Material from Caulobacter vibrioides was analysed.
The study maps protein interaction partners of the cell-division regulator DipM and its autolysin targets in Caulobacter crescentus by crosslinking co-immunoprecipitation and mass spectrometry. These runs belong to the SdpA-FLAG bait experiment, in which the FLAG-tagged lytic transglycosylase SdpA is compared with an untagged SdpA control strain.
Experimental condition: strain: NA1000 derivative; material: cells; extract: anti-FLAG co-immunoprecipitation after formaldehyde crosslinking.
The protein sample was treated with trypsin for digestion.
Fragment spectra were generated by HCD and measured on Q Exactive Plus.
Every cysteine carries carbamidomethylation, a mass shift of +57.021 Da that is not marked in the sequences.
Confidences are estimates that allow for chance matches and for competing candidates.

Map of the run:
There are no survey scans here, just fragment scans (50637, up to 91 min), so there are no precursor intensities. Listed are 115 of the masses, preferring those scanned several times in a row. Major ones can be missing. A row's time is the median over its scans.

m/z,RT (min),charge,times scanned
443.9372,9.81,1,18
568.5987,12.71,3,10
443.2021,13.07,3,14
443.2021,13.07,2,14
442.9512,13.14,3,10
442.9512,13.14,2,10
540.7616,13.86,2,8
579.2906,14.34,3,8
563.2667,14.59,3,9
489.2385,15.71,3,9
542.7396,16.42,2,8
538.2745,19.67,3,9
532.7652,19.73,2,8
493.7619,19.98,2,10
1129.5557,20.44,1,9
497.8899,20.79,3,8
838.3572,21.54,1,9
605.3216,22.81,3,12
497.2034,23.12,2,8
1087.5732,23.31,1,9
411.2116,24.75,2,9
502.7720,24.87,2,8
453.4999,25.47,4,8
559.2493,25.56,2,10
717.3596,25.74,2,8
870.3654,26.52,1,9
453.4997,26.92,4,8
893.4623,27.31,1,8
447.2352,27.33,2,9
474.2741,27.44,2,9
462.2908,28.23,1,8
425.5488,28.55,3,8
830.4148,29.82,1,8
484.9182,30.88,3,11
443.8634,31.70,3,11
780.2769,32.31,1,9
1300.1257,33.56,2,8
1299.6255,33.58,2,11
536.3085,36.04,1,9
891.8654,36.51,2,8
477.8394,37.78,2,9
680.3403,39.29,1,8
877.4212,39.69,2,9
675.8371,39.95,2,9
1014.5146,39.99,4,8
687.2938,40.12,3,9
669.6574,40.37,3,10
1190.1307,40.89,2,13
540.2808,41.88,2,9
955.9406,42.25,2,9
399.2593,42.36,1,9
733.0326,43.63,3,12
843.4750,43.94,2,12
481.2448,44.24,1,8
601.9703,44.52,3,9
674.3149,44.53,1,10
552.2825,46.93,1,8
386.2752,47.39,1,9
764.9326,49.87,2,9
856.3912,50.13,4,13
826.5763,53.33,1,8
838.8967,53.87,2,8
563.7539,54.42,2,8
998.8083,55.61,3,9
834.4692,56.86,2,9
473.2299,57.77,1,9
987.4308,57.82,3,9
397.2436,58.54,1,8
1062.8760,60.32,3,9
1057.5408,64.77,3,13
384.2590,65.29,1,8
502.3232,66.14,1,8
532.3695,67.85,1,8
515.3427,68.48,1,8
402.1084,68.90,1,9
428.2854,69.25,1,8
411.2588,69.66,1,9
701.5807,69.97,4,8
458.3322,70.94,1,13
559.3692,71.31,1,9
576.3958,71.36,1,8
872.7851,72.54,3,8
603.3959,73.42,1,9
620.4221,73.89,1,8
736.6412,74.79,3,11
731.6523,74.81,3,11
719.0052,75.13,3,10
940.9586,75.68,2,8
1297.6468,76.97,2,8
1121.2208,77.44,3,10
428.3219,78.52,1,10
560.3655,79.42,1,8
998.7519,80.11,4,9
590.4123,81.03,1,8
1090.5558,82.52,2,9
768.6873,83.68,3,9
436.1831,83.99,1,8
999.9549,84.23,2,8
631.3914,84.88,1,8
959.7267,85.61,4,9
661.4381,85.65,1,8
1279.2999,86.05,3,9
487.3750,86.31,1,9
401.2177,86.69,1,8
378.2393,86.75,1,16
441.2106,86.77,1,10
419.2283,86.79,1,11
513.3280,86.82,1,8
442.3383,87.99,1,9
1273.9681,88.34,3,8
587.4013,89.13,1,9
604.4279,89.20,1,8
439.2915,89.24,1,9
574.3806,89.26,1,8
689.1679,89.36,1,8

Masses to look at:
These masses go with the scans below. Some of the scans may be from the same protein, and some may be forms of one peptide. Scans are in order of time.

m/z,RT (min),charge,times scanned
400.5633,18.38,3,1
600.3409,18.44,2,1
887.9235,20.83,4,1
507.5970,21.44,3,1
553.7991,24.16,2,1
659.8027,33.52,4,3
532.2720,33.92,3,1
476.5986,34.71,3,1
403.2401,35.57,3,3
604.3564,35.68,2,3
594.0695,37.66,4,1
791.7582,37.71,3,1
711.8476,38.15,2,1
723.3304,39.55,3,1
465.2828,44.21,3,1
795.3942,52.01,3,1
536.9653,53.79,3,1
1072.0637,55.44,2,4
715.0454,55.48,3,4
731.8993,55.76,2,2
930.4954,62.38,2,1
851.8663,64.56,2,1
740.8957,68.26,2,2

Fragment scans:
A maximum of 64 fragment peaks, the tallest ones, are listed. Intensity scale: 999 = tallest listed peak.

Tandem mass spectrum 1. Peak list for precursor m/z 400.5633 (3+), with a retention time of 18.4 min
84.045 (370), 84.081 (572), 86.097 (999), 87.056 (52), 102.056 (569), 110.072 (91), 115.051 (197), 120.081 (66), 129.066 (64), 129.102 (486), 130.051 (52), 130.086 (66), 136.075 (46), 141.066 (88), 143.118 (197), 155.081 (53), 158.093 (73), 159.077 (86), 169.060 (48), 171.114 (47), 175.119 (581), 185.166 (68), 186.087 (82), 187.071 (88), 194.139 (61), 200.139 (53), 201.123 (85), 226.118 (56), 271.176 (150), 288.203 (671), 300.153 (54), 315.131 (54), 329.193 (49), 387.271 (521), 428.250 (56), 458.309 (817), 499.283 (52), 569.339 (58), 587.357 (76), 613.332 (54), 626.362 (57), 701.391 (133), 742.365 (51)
Proposed peptide: AKDLAGGEAVIR
Estimated probability: 98%
Runners-up: none
Protein: Signal recognition particle protein (srp, A0A0H3CCF4)
Labelled peaks:
84.045	imm(E-H2O)
84.081	imm(K-NH3)
86.097	imm(L/I)
87.056	internal-GG-CO
102.056	imm(E)
115.051	internal-GG
129.066	internal-AG
143.118	internal-AV-CO
158.093	y_1-NH3
159.077	internal-GE-CO
169.060	internal-GE-H2O
171.114	internal-AV
175.119	y_1
186.087	internal-AGG
187.071	internal-GE
194.139	y_3(2+)
200.139	b_2
271.176	y_2-NH3
288.203	y_2
300.153	internal-DLA
315.131	internal-AGGE
387.271	y_3
428.250	b_4
458.309	y_4
499.283	b_5
569.339	y_5-H2O
587.357	y_5
613.332	b_7
626.362	y_6-H2O
701.391	y_7
742.365	b_8

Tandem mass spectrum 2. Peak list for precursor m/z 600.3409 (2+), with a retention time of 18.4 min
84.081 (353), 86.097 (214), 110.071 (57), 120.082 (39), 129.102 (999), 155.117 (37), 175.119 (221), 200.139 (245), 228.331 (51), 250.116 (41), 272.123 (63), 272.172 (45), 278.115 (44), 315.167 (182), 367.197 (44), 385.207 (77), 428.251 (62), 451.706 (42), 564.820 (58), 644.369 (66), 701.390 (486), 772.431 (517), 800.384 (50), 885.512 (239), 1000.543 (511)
Same neutral mass as scan 1, at another charge and at about the same time. Shared peaks include scan 1's b_2, b_4, y_1 and y_7.
Proposed peptide: AKDLAGGEAVIR
Estimated probability: 99%
Runners-up: none
Protein: Signal recognition particle protein (srp, A0A0H3CCF4)
Labelled peaks:
84.081	imm(K-NH3)
86.097	imm(L/I)
175.119	y_1
200.139	b_2
315.167	b_3
428.251	b_4
564.820	y_11(2+)
644.369	y_6
701.390	y_7
772.431	y_8
885.512	y_9
1000.543	y_10

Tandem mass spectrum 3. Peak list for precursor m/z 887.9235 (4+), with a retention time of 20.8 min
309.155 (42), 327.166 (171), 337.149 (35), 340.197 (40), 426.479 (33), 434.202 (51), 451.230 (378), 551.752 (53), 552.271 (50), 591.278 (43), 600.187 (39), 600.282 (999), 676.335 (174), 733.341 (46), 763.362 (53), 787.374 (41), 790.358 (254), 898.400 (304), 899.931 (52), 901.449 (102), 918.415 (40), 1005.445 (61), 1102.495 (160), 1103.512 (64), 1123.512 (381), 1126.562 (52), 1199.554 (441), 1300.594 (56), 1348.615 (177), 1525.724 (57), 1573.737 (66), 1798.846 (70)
Proposed peptide: GDDRPQTQPQPQPQPQPQPQTPPSQGGGSGWNR
Estimated probability: 90%
Runners-up: none
Protein: Nickel/cobalt transporter regulator (CCNA_02205, A0A0H3C9T6)
Labelled peaks:
309.155	internal-PQT-H2O
327.166	internal-PQT
451.230	internal-QPQP
551.752	y_11(2+)
591.278	y_12-H2O(2+)
600.282	y_12(2+)
733.341	y_7
763.362	y_15(2+)
787.374	b_14(2+)
790.358	y_8
898.400	b_8
899.931	b_16(2+)
918.415	y_9
1005.445	y_10
1102.495	y_11
1123.512	b_10
1199.554	y_12
1300.594	y_13
1348.615	b_12
1525.724	y_15
1573.737	b_14
1798.846	b_16

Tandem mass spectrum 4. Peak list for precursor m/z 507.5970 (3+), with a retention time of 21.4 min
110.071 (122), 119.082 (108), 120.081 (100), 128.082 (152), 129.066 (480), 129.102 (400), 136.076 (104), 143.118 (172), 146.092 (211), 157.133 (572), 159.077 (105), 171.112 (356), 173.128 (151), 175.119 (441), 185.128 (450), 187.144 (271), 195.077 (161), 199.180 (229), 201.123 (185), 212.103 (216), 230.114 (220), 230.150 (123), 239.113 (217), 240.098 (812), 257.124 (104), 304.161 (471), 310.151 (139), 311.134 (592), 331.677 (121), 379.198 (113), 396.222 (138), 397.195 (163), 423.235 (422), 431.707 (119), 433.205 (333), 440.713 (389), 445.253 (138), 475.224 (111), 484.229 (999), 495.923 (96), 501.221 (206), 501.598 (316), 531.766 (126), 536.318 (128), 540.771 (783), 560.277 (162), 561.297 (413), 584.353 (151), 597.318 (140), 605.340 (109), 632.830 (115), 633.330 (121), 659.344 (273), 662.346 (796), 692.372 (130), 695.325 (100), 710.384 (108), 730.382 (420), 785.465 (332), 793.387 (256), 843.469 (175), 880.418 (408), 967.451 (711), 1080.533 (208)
Proposed peptide: QQAIISSMTKEER
Estimated probability: 99%
Runners-up: none
Protein: Signal recognition particle protein (srp, A0A0H3CCF4)
Labelled peaks:
157.133	internal-AI-CO
173.128	internal-IS-CO
175.119	y_1
185.128	internal-AI
201.123	internal-IS
230.150	internal-TK
239.113	b_2-H2O
240.098	b_2-NH3
257.124	b_2
304.161	y_2
310.151	b_3-H2O
311.134	b_3-NH3
331.677	y_5(2+)
397.195	y_6(2+)
423.235	b_4-H2O
431.707	y_7-H2O(2+)
433.205	y_3
440.713	y_7(2+)
475.224	y_8-H2O(2+)
484.229	y_8(2+)
531.766	y_9-H2O(2+)
536.318	b_5-H2O
540.771	y_9(2+)
561.297	y_4
597.318	y_10(2+)
632.830	y_11(2+)
633.330	y_11(2+) 13C
662.346	y_5
710.384	b_7-H2O
793.387	y_6
880.418	y_7
967.451	y_8
1080.533	y_9

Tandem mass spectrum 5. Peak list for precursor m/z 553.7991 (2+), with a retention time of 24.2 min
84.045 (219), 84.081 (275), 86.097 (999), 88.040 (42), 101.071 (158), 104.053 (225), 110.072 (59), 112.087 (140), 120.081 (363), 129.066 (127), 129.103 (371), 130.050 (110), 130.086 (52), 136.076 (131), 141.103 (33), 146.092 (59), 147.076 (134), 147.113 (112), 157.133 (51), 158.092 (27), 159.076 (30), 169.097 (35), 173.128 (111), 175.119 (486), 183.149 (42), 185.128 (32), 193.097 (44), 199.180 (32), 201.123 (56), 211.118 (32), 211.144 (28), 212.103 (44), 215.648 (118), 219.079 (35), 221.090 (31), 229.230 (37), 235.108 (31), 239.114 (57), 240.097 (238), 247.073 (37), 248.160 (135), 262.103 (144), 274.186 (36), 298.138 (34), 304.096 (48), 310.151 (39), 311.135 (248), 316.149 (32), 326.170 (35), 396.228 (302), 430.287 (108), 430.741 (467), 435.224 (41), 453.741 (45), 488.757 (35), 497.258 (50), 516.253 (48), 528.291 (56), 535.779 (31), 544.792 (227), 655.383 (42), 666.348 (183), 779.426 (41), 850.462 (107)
Compared with scan 4, the neutral mass is about 414.19 Da lighter. Shifted by that mass: scan 4's y_4 to 147.113 (y_1 here), y_5 to 248.160 (y_2 here), y_9 to 666.348 (y_6 here).
Proposed peptide: QQAIISSMTK
Estimated probability: 99%
Runners-up: none
Protein: Signal recognition particle protein (srp, A0A0H3CCF4)
Labelled peaks:
84.045	imm(Q-NH3)
84.081	imm(K-NH3)
86.097	imm(L/I)
101.071	a_1
104.053	imm(M)
129.103	y_1-H2O
130.086	y_1-NH3
147.113	y_1
239.114	b_2-H2O
240.097	b_2-NH3
248.160	y_2
310.151	b_3-H2O
311.135	b_3-NH3
544.792	p-H2O(2+)
666.348	y_6
779.426	y_7
850.462	y_8

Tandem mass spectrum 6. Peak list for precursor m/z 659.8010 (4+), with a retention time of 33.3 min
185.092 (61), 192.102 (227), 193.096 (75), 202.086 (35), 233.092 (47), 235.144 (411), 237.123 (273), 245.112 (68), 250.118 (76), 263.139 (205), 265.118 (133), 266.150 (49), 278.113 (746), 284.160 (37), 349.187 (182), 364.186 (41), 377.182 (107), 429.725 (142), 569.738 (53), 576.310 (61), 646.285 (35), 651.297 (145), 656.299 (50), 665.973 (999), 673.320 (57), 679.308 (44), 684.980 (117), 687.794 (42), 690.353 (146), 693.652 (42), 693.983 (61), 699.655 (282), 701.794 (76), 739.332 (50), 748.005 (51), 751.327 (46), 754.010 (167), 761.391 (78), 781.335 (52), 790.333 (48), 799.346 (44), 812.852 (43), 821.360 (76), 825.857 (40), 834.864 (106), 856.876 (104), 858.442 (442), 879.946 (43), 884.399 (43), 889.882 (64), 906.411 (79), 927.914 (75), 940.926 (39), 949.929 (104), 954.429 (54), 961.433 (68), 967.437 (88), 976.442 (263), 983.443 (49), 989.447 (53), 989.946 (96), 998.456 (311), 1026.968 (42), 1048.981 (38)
Proposed peptide: unassigned

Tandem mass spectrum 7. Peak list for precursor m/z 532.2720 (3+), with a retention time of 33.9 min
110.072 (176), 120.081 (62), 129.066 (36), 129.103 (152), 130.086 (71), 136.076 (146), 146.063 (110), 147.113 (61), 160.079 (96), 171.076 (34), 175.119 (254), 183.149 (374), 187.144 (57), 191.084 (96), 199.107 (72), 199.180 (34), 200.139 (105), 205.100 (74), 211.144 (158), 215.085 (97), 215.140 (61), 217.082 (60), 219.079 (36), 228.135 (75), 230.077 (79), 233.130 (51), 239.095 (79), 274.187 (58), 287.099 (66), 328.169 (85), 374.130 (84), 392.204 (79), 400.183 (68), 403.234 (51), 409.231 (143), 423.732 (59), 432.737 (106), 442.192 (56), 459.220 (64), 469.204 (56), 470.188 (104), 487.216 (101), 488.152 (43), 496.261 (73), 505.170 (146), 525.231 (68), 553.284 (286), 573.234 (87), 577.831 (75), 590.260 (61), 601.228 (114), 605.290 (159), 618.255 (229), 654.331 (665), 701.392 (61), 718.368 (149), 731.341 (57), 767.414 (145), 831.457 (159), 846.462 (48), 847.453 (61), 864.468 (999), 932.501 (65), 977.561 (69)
Proposed peptide: MSGDNILPITGSPHR
Estimated probability: 99%
Runners-up: none
Protein: Nucleoside-diphosphate-sugar epimerase (CCNA_02942, A0A0H3CAD1)
Labelled peaks:
110.072	imm(H)
175.119	y_1
183.149	internal-LP-CO
187.144	internal-IT-CO
191.084	a_2
200.139	internal-NI-CO
211.144	internal-LP
215.140	internal-IT
219.079	b_2
228.135	internal-NI
230.077	internal-DN
287.099	internal-GDN
374.130	internal-SGDN
392.204	y_3-NH3
400.183	internal-GDNI
409.231	y_3
423.732	y_8-H2O(2+)
432.737	y_8(2+)
496.261	y_4
505.170	b_5
553.284	y_5
590.260	a_6
601.228	b_6-NH3
618.255	b_6
654.331	y_6
731.341	b_7
767.414	y_7
846.462	y_8-H2O
864.468	y_8
977.561	y_9

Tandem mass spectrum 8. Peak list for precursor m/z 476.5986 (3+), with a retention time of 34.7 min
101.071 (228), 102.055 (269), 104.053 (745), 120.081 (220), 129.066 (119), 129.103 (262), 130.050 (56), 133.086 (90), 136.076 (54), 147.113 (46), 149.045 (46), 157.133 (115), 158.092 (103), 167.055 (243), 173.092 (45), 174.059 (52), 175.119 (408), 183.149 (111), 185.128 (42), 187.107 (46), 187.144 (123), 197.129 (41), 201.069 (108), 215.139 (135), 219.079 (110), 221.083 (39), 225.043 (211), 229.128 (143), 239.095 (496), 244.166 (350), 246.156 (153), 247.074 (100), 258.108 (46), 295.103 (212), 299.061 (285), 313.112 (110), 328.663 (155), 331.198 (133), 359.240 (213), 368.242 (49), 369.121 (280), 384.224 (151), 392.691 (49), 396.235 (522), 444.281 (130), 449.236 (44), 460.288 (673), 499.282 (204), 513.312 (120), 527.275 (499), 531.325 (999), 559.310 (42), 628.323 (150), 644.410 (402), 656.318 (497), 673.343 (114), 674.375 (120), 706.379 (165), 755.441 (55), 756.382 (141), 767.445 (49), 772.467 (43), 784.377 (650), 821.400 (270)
Proposed peptide: RPAAMEQLATLAR
Estimated probability: 99%
Runners-up: none
Protein: Signal recognition particle protein (srp, A0A0H3CCF4)
Labelled peaks:
101.071	imm(Q)
102.055	imm(E)
104.053	imm(M)
157.133	internal-LA-CO
158.092	y_1-NH3
173.092	internal-AT
175.119	y_1
185.128	internal-LA
187.144	internal-TL-CO
197.129	internal-TL-H2O
215.139	internal-TL
229.128	y_2-NH3
246.156	y_2
258.108	internal-EQ
328.663	b_6(2+)
359.240	y_3
368.242	a_4
392.691	b_7(2+)
396.235	b_4
449.236	b_8(2+)
460.288	y_4
499.282	a_5
513.312	y_5-H2O
527.275	b_5
531.325	y_5
628.323	a_6
644.410	y_6
656.318	b_6
755.441	y_7-NH3
756.382	a_7
772.467	y_7
784.377	b_7

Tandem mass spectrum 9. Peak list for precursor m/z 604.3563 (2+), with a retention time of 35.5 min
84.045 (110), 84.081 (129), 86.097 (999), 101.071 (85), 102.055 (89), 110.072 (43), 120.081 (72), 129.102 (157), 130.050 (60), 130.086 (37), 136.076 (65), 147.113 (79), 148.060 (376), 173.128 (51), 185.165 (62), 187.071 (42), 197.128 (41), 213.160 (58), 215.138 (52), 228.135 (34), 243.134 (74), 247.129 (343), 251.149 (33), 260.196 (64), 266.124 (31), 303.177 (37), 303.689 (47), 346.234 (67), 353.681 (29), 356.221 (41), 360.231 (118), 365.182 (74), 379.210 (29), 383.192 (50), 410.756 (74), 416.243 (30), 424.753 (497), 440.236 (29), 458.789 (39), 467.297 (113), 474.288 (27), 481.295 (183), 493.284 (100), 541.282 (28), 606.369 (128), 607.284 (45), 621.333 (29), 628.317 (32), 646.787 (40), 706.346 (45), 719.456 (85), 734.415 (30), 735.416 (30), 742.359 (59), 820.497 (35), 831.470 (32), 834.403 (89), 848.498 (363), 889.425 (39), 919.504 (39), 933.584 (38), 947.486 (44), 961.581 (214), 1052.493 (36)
Proposed peptide: KVQHLLEIVE
Estimated probability: 99%
Runners-up: none
Protein: Large ribosomal subunit protein uL30 (rpmD, B8H4F2)
Labelled peaks:
84.045	imm(E-H2O)
84.081	imm(K-NH3)
86.097	imm(L/I)
101.071	imm(Q)
102.055	imm(E)
110.072	imm(H)
130.050	y_1-H2O
148.060	y_1
185.165	internal-IV-CO
213.160	internal-IV
215.138	internal-LE-CO
228.135	internal-VQ
243.134	internal-LE
247.129	y_2
251.149	internal-HL
266.124	internal-QH
303.689	b_5(2+)
360.231	b_6(2+)
379.210	internal-QHL
416.243	b_7-NH3(2+)
424.753	b_7(2+)
481.295	b_8(2+)
493.284	b_4
606.369	b_5
719.456	b_6
820.497	a_7
831.470	b_7-NH3
848.498	b_7
933.584	a_8
961.581	b_8
Another precursor seems to contribute: EGLTVQEYFNSTHGAR [z=3] - b_2 187.071, y_3 303.177, y_4 440.236, y_5 541.282, y_6 628.317, y_7 742.359, y_8 889.425, y_9 1052.493

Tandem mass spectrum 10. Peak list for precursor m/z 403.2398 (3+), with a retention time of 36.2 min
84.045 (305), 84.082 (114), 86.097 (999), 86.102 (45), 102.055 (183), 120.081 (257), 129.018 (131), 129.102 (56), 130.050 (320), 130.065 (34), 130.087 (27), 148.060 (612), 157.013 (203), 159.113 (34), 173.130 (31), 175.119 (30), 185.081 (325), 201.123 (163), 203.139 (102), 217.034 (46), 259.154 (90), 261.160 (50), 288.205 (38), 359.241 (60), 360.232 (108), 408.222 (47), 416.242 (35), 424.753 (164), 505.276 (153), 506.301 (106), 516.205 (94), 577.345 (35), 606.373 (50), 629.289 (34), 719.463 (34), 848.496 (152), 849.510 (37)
The same neutral mass as scan 9, in a different charge state. Recurring here: scan 9's b_5, b_6, b_6(2+), b_7, b_7(2+) and y_1.
Proposed peptide: KVQHLLEIVE
Estimated probability: 90%
Runners-up: none
Protein: Large ribosomal subunit protein uL30 (rpmD, B8H4F2)
Labelled peaks:
84.045	imm(E-H2O)
84.082	imm(K-NH3)
86.097	imm(L/I)
102.055	imm(E)
130.050	y_1-H2O
148.060	y_1
360.232	b_6(2+)
416.242	b_7-NH3(2+)
424.753	b_7(2+)
606.373	b_5
719.463	b_6
848.496	b_7
Another precursor seems to contribute: DREDLAFALR [z=3] - y_1 175.119, y_2 288.205, y_3 359.241, b_4 516.205, y_5 577.345, b_5 629.289

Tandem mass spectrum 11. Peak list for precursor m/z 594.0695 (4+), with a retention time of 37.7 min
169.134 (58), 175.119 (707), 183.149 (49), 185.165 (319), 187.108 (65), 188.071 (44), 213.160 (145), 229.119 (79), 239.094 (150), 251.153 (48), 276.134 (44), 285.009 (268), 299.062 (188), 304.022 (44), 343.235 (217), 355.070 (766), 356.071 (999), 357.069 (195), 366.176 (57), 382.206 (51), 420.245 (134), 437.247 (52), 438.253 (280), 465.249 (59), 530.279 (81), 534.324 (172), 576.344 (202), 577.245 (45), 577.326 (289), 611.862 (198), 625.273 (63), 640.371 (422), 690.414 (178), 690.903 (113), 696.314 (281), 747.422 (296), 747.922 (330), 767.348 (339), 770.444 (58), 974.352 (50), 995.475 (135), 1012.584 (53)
Proposed peptide: IHDVCAAIDVGPINKVEQAPVK
Estimated probability: 99%
Runners-up: none
Protein: Proline iminopeptidase (CCNA_00357, A0A0H3C4C7)
Labelled peaks:
251.153	b_2
343.235	y_3
366.176	b_3
465.249	b_4
611.862	y_11(2+)
625.273	b_5
640.371	y_12(2+)
696.314	b_6
747.422	y_14(2+)
747.922	y_14(2+) 13C
767.348	b_7
770.444	y_7
995.475	b_9
1012.584	y_9

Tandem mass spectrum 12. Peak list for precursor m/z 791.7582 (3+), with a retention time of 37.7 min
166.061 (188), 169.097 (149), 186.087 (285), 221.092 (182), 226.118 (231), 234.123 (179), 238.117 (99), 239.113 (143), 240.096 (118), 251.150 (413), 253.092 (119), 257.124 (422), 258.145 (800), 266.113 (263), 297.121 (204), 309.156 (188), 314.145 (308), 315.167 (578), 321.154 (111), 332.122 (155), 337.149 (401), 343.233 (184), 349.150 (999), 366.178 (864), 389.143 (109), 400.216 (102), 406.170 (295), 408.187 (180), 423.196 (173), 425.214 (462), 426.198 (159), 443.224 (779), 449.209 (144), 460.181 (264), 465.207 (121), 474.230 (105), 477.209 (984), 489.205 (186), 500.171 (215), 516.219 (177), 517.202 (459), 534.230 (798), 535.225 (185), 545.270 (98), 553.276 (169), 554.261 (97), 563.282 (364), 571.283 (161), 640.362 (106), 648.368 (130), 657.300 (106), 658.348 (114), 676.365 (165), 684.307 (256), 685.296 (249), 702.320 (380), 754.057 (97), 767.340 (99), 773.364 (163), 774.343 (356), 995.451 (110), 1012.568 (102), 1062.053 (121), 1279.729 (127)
Same neutral mass as scan 11, at another charge and at about the same time. The peaks in common include that scan's b_2, b_3, b_7, y_3, y_9 and y_12(2+).
Proposed peptide: IHDVCAAIDVGPINKVEQAPVK
Estimated probability: 90%
Runners-up: none
Protein: Proline iminopeptidase (CCNA_00357, A0A0H3C4C7)
Labelled peaks:
251.150	b_2
343.233	y_3
366.178	b_3
640.362	y_12(2+)
754.057	y_21(3+)
767.340	b_7
995.451	b_9
1012.568	y_9
1062.053	y_20(2+)
1279.729	y_12

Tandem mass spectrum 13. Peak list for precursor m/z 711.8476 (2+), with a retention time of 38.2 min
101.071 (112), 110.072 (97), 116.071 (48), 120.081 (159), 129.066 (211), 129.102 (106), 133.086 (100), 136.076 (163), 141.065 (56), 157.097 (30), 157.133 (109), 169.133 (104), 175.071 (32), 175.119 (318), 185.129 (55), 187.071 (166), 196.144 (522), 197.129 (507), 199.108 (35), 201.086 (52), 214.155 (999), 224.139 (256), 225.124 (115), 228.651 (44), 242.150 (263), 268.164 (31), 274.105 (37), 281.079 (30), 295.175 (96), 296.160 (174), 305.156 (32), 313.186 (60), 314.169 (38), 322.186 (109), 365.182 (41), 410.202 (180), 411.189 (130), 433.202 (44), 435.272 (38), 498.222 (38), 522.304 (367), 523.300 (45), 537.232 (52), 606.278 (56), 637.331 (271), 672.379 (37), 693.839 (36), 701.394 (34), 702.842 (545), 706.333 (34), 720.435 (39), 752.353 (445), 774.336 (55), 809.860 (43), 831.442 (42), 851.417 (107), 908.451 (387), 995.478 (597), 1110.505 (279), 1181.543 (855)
Proposed peptide: QIADSGVDDSIFR
Estimated probability: 99%
Runners-up: none
Protein: Signal recognition particle protein (srp, A0A0H3CCF4)
Labelled peaks:
101.071	a_1
120.081	imm(F)
129.102	internal-GV-CO
157.097	internal-GV
157.133	internal-IA-CO
175.119	y_1
185.129	internal-IA
187.071	internal-AD
214.155	a_2
224.139	b_2-H2O
225.124	b_2-NH3
242.150	b_2
274.105	internal-ADS
295.175	b_3-H2O
296.160	b_3-NH3
313.186	b_3
322.186	y_2
410.202	b_4-H2O
411.189	b_4-NH3
435.272	y_3
498.222	b_5-NH3
522.304	y_4
637.331	y_5
702.842	p-H2O(2+)
752.353	y_6
908.451	y_8
995.478	y_9
1110.505	y_10
1181.543	y_11

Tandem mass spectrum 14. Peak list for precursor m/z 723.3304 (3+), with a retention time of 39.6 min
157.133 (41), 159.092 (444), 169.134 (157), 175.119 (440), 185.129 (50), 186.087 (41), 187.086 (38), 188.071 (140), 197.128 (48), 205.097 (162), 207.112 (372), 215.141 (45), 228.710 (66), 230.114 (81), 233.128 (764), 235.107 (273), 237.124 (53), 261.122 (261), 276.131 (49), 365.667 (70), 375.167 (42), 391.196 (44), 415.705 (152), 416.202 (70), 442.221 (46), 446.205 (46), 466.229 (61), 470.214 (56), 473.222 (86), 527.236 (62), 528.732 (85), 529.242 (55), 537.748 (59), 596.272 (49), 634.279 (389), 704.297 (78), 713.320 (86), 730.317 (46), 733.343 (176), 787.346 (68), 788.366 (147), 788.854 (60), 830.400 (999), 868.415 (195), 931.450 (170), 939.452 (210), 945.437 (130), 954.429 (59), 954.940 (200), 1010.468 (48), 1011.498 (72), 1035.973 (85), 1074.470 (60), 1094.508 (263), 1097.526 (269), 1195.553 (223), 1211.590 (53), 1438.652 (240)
Proposed peptide: PYGGAFHGWTYTPVNETDR
Estimated probability: 99%
Runners-up: none
Protein: Nucleoside-diphosphate-sugar epimerase (CCNA_02942, A0A0H3CAD1)
Labelled peaks:
159.092	imm(W)
169.134	internal-PV-CO
175.119	y_1
186.087	internal-GGA
197.128	internal-PV
233.128	a_2
261.122	b_2
365.667	b_7(2+)
375.167	b_4
391.196	y_3
415.705	y_7(2+)
446.205	b_5
466.229	y_8(2+)
528.732	b_10-H2O(2+)
537.748	b_10(2+)
634.279	y_5
730.317	b_7
733.343	y_6
787.346	b_8
788.366	y_13(2+)
830.400	y_7
931.450	y_8
945.437	y_17-H2O(2+)
954.429	y_17(2+)
1035.973	y_18(2+)
1074.470	b_10
1094.508	y_9
1195.553	y_10
1438.652	y_12

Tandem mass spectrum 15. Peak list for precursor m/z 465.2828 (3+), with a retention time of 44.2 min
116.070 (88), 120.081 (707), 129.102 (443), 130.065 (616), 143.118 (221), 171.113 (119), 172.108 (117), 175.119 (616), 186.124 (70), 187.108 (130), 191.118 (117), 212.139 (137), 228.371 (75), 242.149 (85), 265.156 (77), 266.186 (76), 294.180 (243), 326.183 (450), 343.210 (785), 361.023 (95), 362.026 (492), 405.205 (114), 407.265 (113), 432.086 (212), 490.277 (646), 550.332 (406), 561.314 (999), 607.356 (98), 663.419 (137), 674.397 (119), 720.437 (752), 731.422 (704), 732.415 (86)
Proposed peptide: AGKPPVLGLAFPAR
Estimated probability: 99%
Runners-up: none
Protein: FtsZ-localized protein C (fzlC, A0A0H3C3S1)
Labelled peaks:
120.081	b_3-H2O(2+)
143.118	internal-LG-CO
171.113	internal-LG
172.108	y_3(2+)
175.119	y_1
186.124	internal-GK
242.149	internal-GLA
294.180	internal-PPV
326.183	y_3-NH3
343.210	y_3
407.265	internal-PPVL
490.277	y_4
550.332	b_6
561.314	y_5
663.419	b_7
674.397	y_6
720.437	b_8
731.422	y_7

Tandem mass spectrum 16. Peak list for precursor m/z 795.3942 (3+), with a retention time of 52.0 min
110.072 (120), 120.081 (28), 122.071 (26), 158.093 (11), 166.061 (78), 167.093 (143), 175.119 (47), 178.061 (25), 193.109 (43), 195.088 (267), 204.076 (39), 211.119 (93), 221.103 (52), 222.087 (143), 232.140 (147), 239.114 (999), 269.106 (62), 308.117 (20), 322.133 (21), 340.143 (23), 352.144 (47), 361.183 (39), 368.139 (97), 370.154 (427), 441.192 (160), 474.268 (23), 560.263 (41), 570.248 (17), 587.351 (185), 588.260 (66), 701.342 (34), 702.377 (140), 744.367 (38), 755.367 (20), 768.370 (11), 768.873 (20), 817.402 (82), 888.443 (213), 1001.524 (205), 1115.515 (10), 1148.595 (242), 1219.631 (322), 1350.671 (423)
Proposed peptide: none found
A peptide near this m/z would explain some peaks: THMAFLADDLLEGR [z=2] - y_1 175.119, y_2 232.140, b_2 239.114, y_3 361.183, b_3 370.154, b_4 441.192, y_4 474.268, y_5 587.351, b_5 588.260, b_6 701.342, y_6 702.377, y_7 817.402, y_8 888.443, y_9 1001.524, b_10 1115.515, y_10 1148.595, y_11 1219.631, y_12 1350.671

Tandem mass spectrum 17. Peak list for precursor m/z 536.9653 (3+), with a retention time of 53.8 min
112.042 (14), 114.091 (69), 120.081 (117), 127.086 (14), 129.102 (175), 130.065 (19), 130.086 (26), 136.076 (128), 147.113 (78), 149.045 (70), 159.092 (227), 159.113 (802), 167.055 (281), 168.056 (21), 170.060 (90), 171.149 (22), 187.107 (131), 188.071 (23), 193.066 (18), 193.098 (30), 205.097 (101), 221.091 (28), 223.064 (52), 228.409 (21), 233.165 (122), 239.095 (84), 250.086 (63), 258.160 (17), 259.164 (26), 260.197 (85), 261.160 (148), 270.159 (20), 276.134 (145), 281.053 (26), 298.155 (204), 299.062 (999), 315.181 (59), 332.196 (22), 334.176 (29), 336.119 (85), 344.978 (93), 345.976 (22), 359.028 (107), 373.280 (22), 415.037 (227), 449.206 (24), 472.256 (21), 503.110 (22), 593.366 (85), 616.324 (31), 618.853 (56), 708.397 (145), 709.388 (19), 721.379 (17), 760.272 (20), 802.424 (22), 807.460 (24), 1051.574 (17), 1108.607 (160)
Proposed peptide: SVWKGPFVDGYLLK
Estimated probability: 99%
Runners-up: none
Protein: Small ribosomal subunit protein uS19 (rpsS, B8H4D8)
Labelled peaks:
120.081	imm(F)
129.102	y_1-H2O
130.086	y_1-NH3
136.076	imm(Y)
147.113	y_1
159.092	imm(W)
159.113	a_2
187.107	b_2
260.197	y_2
334.176	internal-GYL
336.119	internal-DGY
373.280	y_3
449.206	internal-DGYL
593.366	y_5
618.853	y_11(2+)
708.397	y_6
802.424	b_7
807.460	y_7
1051.574	y_9
1108.607	y_10

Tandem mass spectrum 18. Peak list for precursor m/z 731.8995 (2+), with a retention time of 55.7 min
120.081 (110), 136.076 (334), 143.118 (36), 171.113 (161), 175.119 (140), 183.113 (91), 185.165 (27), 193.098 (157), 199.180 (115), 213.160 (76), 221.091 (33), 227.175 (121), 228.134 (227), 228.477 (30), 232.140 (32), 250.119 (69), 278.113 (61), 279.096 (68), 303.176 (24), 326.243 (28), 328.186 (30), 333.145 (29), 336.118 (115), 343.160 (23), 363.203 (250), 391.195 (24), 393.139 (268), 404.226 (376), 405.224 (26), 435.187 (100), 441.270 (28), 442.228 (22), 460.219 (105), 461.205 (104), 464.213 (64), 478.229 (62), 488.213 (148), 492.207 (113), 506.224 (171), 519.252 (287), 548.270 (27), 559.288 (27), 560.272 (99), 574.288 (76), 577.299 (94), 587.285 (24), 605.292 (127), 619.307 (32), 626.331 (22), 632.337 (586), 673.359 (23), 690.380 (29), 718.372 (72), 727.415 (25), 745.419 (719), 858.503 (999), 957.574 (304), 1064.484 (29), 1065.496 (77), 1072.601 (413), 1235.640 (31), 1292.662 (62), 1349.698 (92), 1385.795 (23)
Proposed peptide: LGGYDVLILDTAGR
Estimated probability: 99%
Runners-up: none
Protein: Signal recognition particle protein (srp, A0A0H3CCF4)
Labelled peaks:
136.076	imm(Y)
143.118	a_2
171.113	b_2
175.119	y_1
185.165	internal-VL-CO
193.098	internal-GY-CO
199.180	internal-LI-CO
213.160	internal-VL
221.091	internal-GY
227.175	internal-LI
228.134	b_3
232.140	y_2
278.113	internal-GGY
279.096	internal-YD
303.176	y_3
326.243	internal-VLI
328.186	internal-DVL
336.118	internal-GYD
363.203	a_4
391.195	b_4
393.139	internal-GGYD
404.226	y_4
435.187	internal-GYDV
441.270	internal-DVLI
478.229	a_5
488.213	b_5-H2O
506.224	b_5
519.252	y_5
577.299	a_6
587.285	b_6-H2O
605.292	b_6
632.337	y_6
690.380	a_7
718.372	b_7
727.415	y_7-H2O
745.419	y_7
858.503	y_8
957.574	y_9
1072.601	y_10
1349.698	y_13

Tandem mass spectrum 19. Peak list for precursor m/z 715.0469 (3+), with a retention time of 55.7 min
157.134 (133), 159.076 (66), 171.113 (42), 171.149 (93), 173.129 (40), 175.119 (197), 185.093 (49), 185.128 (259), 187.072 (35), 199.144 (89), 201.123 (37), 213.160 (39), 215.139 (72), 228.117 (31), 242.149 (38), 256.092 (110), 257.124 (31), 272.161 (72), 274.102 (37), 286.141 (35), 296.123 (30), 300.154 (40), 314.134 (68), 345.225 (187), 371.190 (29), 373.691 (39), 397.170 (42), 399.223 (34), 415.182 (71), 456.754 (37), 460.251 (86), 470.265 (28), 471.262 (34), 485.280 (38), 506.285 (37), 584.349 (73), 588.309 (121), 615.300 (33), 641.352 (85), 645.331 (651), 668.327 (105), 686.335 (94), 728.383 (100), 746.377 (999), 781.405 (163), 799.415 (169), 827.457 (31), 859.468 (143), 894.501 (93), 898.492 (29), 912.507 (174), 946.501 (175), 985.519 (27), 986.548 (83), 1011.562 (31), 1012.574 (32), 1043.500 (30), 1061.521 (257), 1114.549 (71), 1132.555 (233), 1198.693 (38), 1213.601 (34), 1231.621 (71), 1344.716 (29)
Proposed peptide: IASPSETILVADSLTGQDAVR
Estimated probability: 99%
Runners-up: none
Protein: Signal recognition particle protein (srp, A0A0H3CCF4)
Labelled peaks:
157.134	a_2
159.076	internal-AS
171.113	internal-VA
173.129	internal-SL-CO
175.119	y_1
185.093	internal-SP
185.128	b_2
187.072	internal-AD
201.123	internal-SL
213.160	internal-LV
215.139	internal-TI
256.092	internal-ADS-H2O
272.161	b_3
274.102	internal-ADS
286.141	y_5-NH3(2+)
296.123	internal-PSE-H2O
314.134	internal-PSE
345.225	y_3
373.691	y_7(2+)
399.223	internal-LVAD
415.182	internal-PSET
460.251	y_4
588.309	y_5
641.352	internal-PSETIL
645.331	y_6
668.327	b_7-H2O
686.335	b_7
746.377	y_7
781.405	b_8-H2O
799.415	b_8
859.468	y_8
894.501	b_9-H2O
912.507	b_9
946.501	y_9
1011.562	b_10
1012.574	b_10 13C
1043.500	y_10-H2O
1061.521	y_10
1114.549	y_11-H2O
1132.555	y_11
1213.601	y_12-H2O
1231.621	y_12
1344.716	y_13

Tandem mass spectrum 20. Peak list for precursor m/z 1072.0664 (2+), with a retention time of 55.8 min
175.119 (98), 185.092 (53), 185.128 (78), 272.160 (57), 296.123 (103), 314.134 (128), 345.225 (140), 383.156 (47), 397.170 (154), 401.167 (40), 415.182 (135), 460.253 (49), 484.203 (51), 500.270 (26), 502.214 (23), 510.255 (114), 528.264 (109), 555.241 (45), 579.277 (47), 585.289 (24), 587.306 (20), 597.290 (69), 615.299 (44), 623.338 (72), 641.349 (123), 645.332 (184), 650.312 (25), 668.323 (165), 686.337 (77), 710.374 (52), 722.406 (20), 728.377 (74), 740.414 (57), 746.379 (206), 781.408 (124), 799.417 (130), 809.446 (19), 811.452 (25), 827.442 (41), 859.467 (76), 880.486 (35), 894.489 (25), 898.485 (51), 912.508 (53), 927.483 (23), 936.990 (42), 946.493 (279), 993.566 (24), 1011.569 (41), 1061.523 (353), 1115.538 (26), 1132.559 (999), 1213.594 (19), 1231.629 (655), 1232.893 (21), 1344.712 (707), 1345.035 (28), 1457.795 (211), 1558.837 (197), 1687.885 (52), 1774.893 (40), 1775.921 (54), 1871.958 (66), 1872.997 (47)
The same neutral mass as scan 19, in a different charge state and at about the same time. Recurring here: scan 19's y_6, y_7, y_8, y_9, y_10, y_11, y_12 and y_13.
Proposed peptide: IASPSETILVADSLTGQDAVR
Estimated probability: 99%
Runners-up: none
Protein: Signal recognition particle protein (srp, A0A0H3CCF4)
Labelled peaks:
175.119	y_1
185.092	internal-SP
185.128	b_2
272.160	b_3
296.123	internal-PSE-H2O
314.134	internal-PSE
345.225	y_3
401.167	internal-SPSE
415.182	internal-PSET
460.253	y_4
528.264	internal-PSETI
585.289	b_6
641.349	internal-PSETIL
645.332	y_6
668.323	b_7-H2O
686.337	b_7
746.379	y_7
781.408	b_8-H2O
799.417	b_8
859.467	y_8
894.489	b_9-H2O
912.508	b_9
927.483	y_18-H2O(2+)
946.493	y_9
993.566	b_10-H2O
1011.569	b_10
1061.523	y_10
1115.538	y_11-NH3
1132.559	y_11
1231.629	y_12
1344.712	y_13
1457.795	y_14
1558.837	y_15
1687.885	y_16
1871.958	y_18

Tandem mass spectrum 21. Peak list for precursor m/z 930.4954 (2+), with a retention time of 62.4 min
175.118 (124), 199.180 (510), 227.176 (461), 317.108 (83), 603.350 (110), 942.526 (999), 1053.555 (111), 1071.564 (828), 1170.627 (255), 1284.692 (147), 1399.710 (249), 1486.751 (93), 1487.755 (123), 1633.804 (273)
Proposed peptide: LIFSDNVEPLEEISVR
Estimated probability: 99%
Runners-up: none
Protein: RNA polymerase sigma factor (CCNA_01721, A0A0H3C794)
Labelled peaks:
175.118	y_1
199.180	a_2
227.176	b_2
317.108	internal-SDN
603.350	y_5
942.526	y_8
1053.555	y_9-H2O
1071.564	y_9
1170.627	y_10
1284.692	y_11
1399.710	y_12
1486.751	y_13
1487.755	y_13 13C
1633.804	y_14

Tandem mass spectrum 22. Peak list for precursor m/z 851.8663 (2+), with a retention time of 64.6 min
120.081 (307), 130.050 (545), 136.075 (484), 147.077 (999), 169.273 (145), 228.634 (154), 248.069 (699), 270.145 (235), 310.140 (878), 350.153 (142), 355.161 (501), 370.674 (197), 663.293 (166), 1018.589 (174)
Proposed peptide: SCLPAADTPMAFMYQ
Estimated probability: 60%
Runners-up: something else, probability 40%
Protein: Proline iminopeptidase (CCNA_00357, A0A0H3C4C7), if the peptide is right
Labelled peaks:
120.081	imm(F)
130.050	y_1-NH3
136.075	imm(Y)
147.077	y_1
248.069	b_2
310.140	y_2
350.153	internal-MAF
355.161	internal-PAAD

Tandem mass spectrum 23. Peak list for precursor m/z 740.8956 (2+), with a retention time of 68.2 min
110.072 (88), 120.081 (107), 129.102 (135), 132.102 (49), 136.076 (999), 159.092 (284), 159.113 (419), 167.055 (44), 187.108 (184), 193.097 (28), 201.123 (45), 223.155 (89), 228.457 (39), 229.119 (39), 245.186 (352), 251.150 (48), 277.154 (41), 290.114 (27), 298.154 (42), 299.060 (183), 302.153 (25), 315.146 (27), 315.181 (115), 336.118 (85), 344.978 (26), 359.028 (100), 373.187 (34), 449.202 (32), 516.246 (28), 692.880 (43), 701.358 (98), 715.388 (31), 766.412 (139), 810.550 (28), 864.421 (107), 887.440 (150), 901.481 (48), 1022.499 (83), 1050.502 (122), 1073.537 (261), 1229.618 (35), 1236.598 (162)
Compared with scan 17, this peptide measures about 128.10 Da lighter. Shared peaks include scan 17's b_2. Moved by the same mass: that scan's y_2 to 132.102 (y_1 here), y_3 to 245.186 (y_2 here).
Proposed peptide: SVWKGPFVDGYLL
Estimated probability: 99%
Runners-up: none
Protein: Small ribosomal subunit protein uS19 (rpsS, B8H4D8)
Labelled peaks:
120.081	imm(F)
132.102	y_1
136.076	imm(Y)
159.092	imm(W)
159.113	a_2
187.108	b_2
245.186	y_2
277.154	internal-YL
315.181	internal-WK
336.118	internal-DGY
373.187	b_3
449.202	internal-DGYL
516.246	internal-PFVDG
1073.537	b_10
1236.598	b_11

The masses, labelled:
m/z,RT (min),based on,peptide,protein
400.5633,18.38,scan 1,AKDLAGGEAVIR,srp
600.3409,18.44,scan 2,AKDLAGGEAVIR,srp
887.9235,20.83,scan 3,GDDRPQTQPQPQPQPQPQPQTPPSQGGGSGWNR,Nickel/cobalt transporter regulator (A0A0H3C9T6)
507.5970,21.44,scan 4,QQAIISSMTKEER,srp
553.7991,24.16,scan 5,QQAIISSMTK,srp
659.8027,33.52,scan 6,no label,-
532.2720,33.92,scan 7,MSGDNILPITGSPHR,Nucleoside-diphosphate-sugar epimerase (A0A0H3CAD1)
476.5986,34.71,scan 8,RPAAMEQLATLAR,srp
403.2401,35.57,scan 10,KVQHLLEIVE,rpmD
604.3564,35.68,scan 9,KVQHLLEIVE,rpmD
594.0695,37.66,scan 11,IHDVCAAIDVGPINKVEQAPVK,Proline iminopeptidase (A0A0H3C4C7)
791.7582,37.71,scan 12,IHDVCAAIDVGPINKVEQAPVK,Proline iminopeptidase (A0A0H3C4C7)
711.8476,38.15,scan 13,QIADSGVDDSIFR,srp
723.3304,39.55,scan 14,PYGGAFHGWTYTPVNETDR,Nucleoside-diphosphate-sugar epimerase (A0A0H3CAD1)
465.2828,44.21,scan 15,AGKPPVLGLAFPAR,fzlC
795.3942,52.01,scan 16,no label,-
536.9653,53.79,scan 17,SVWKGPFVDGYLLK,rpsS
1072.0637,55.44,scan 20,IASPSETILVADSLTGQDAVR,srp
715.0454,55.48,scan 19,IASPSETILVADSLTGQDAVR,srp
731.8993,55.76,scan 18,LGGYDVLILDTAGR,srp
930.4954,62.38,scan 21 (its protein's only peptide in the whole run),LIFSDNVEPLEEISVR,RNA polymerase sigma factor (A0A0H3C794) (rests on one peptide)
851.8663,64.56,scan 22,SCLPAADTPMAFMYQ (uncertain),"Proline iminopeptidase (A0A0H3C4C7), if the peptide is right"
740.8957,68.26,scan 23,SVWKGPFVDGYLL,rpsS

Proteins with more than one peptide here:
- Scans 1, 2, 4, 5, 8, 13, 18, 19 and 20: 7 peptides of Signal recognition particle protein (srp, A0A0H3CCF4). These scans cover residues 55-66, 142-154, 182-195, 212-232, 363-375 and 377-389 of its 508 residues.
- Scans 7 and 14: 2 peptides of Nucleoside-diphosphate-sugar epimerase (CCNA_02942, A0A0H3CAD1). These scans cover residues 138-152 and 306-324 of its 389 residues.
- Scans 17 and 23: 2 peptides of Small ribosomal subunit protein uS19 (rpsS, B8H4D8). These scans cover residues 4-17 of its 92 residues.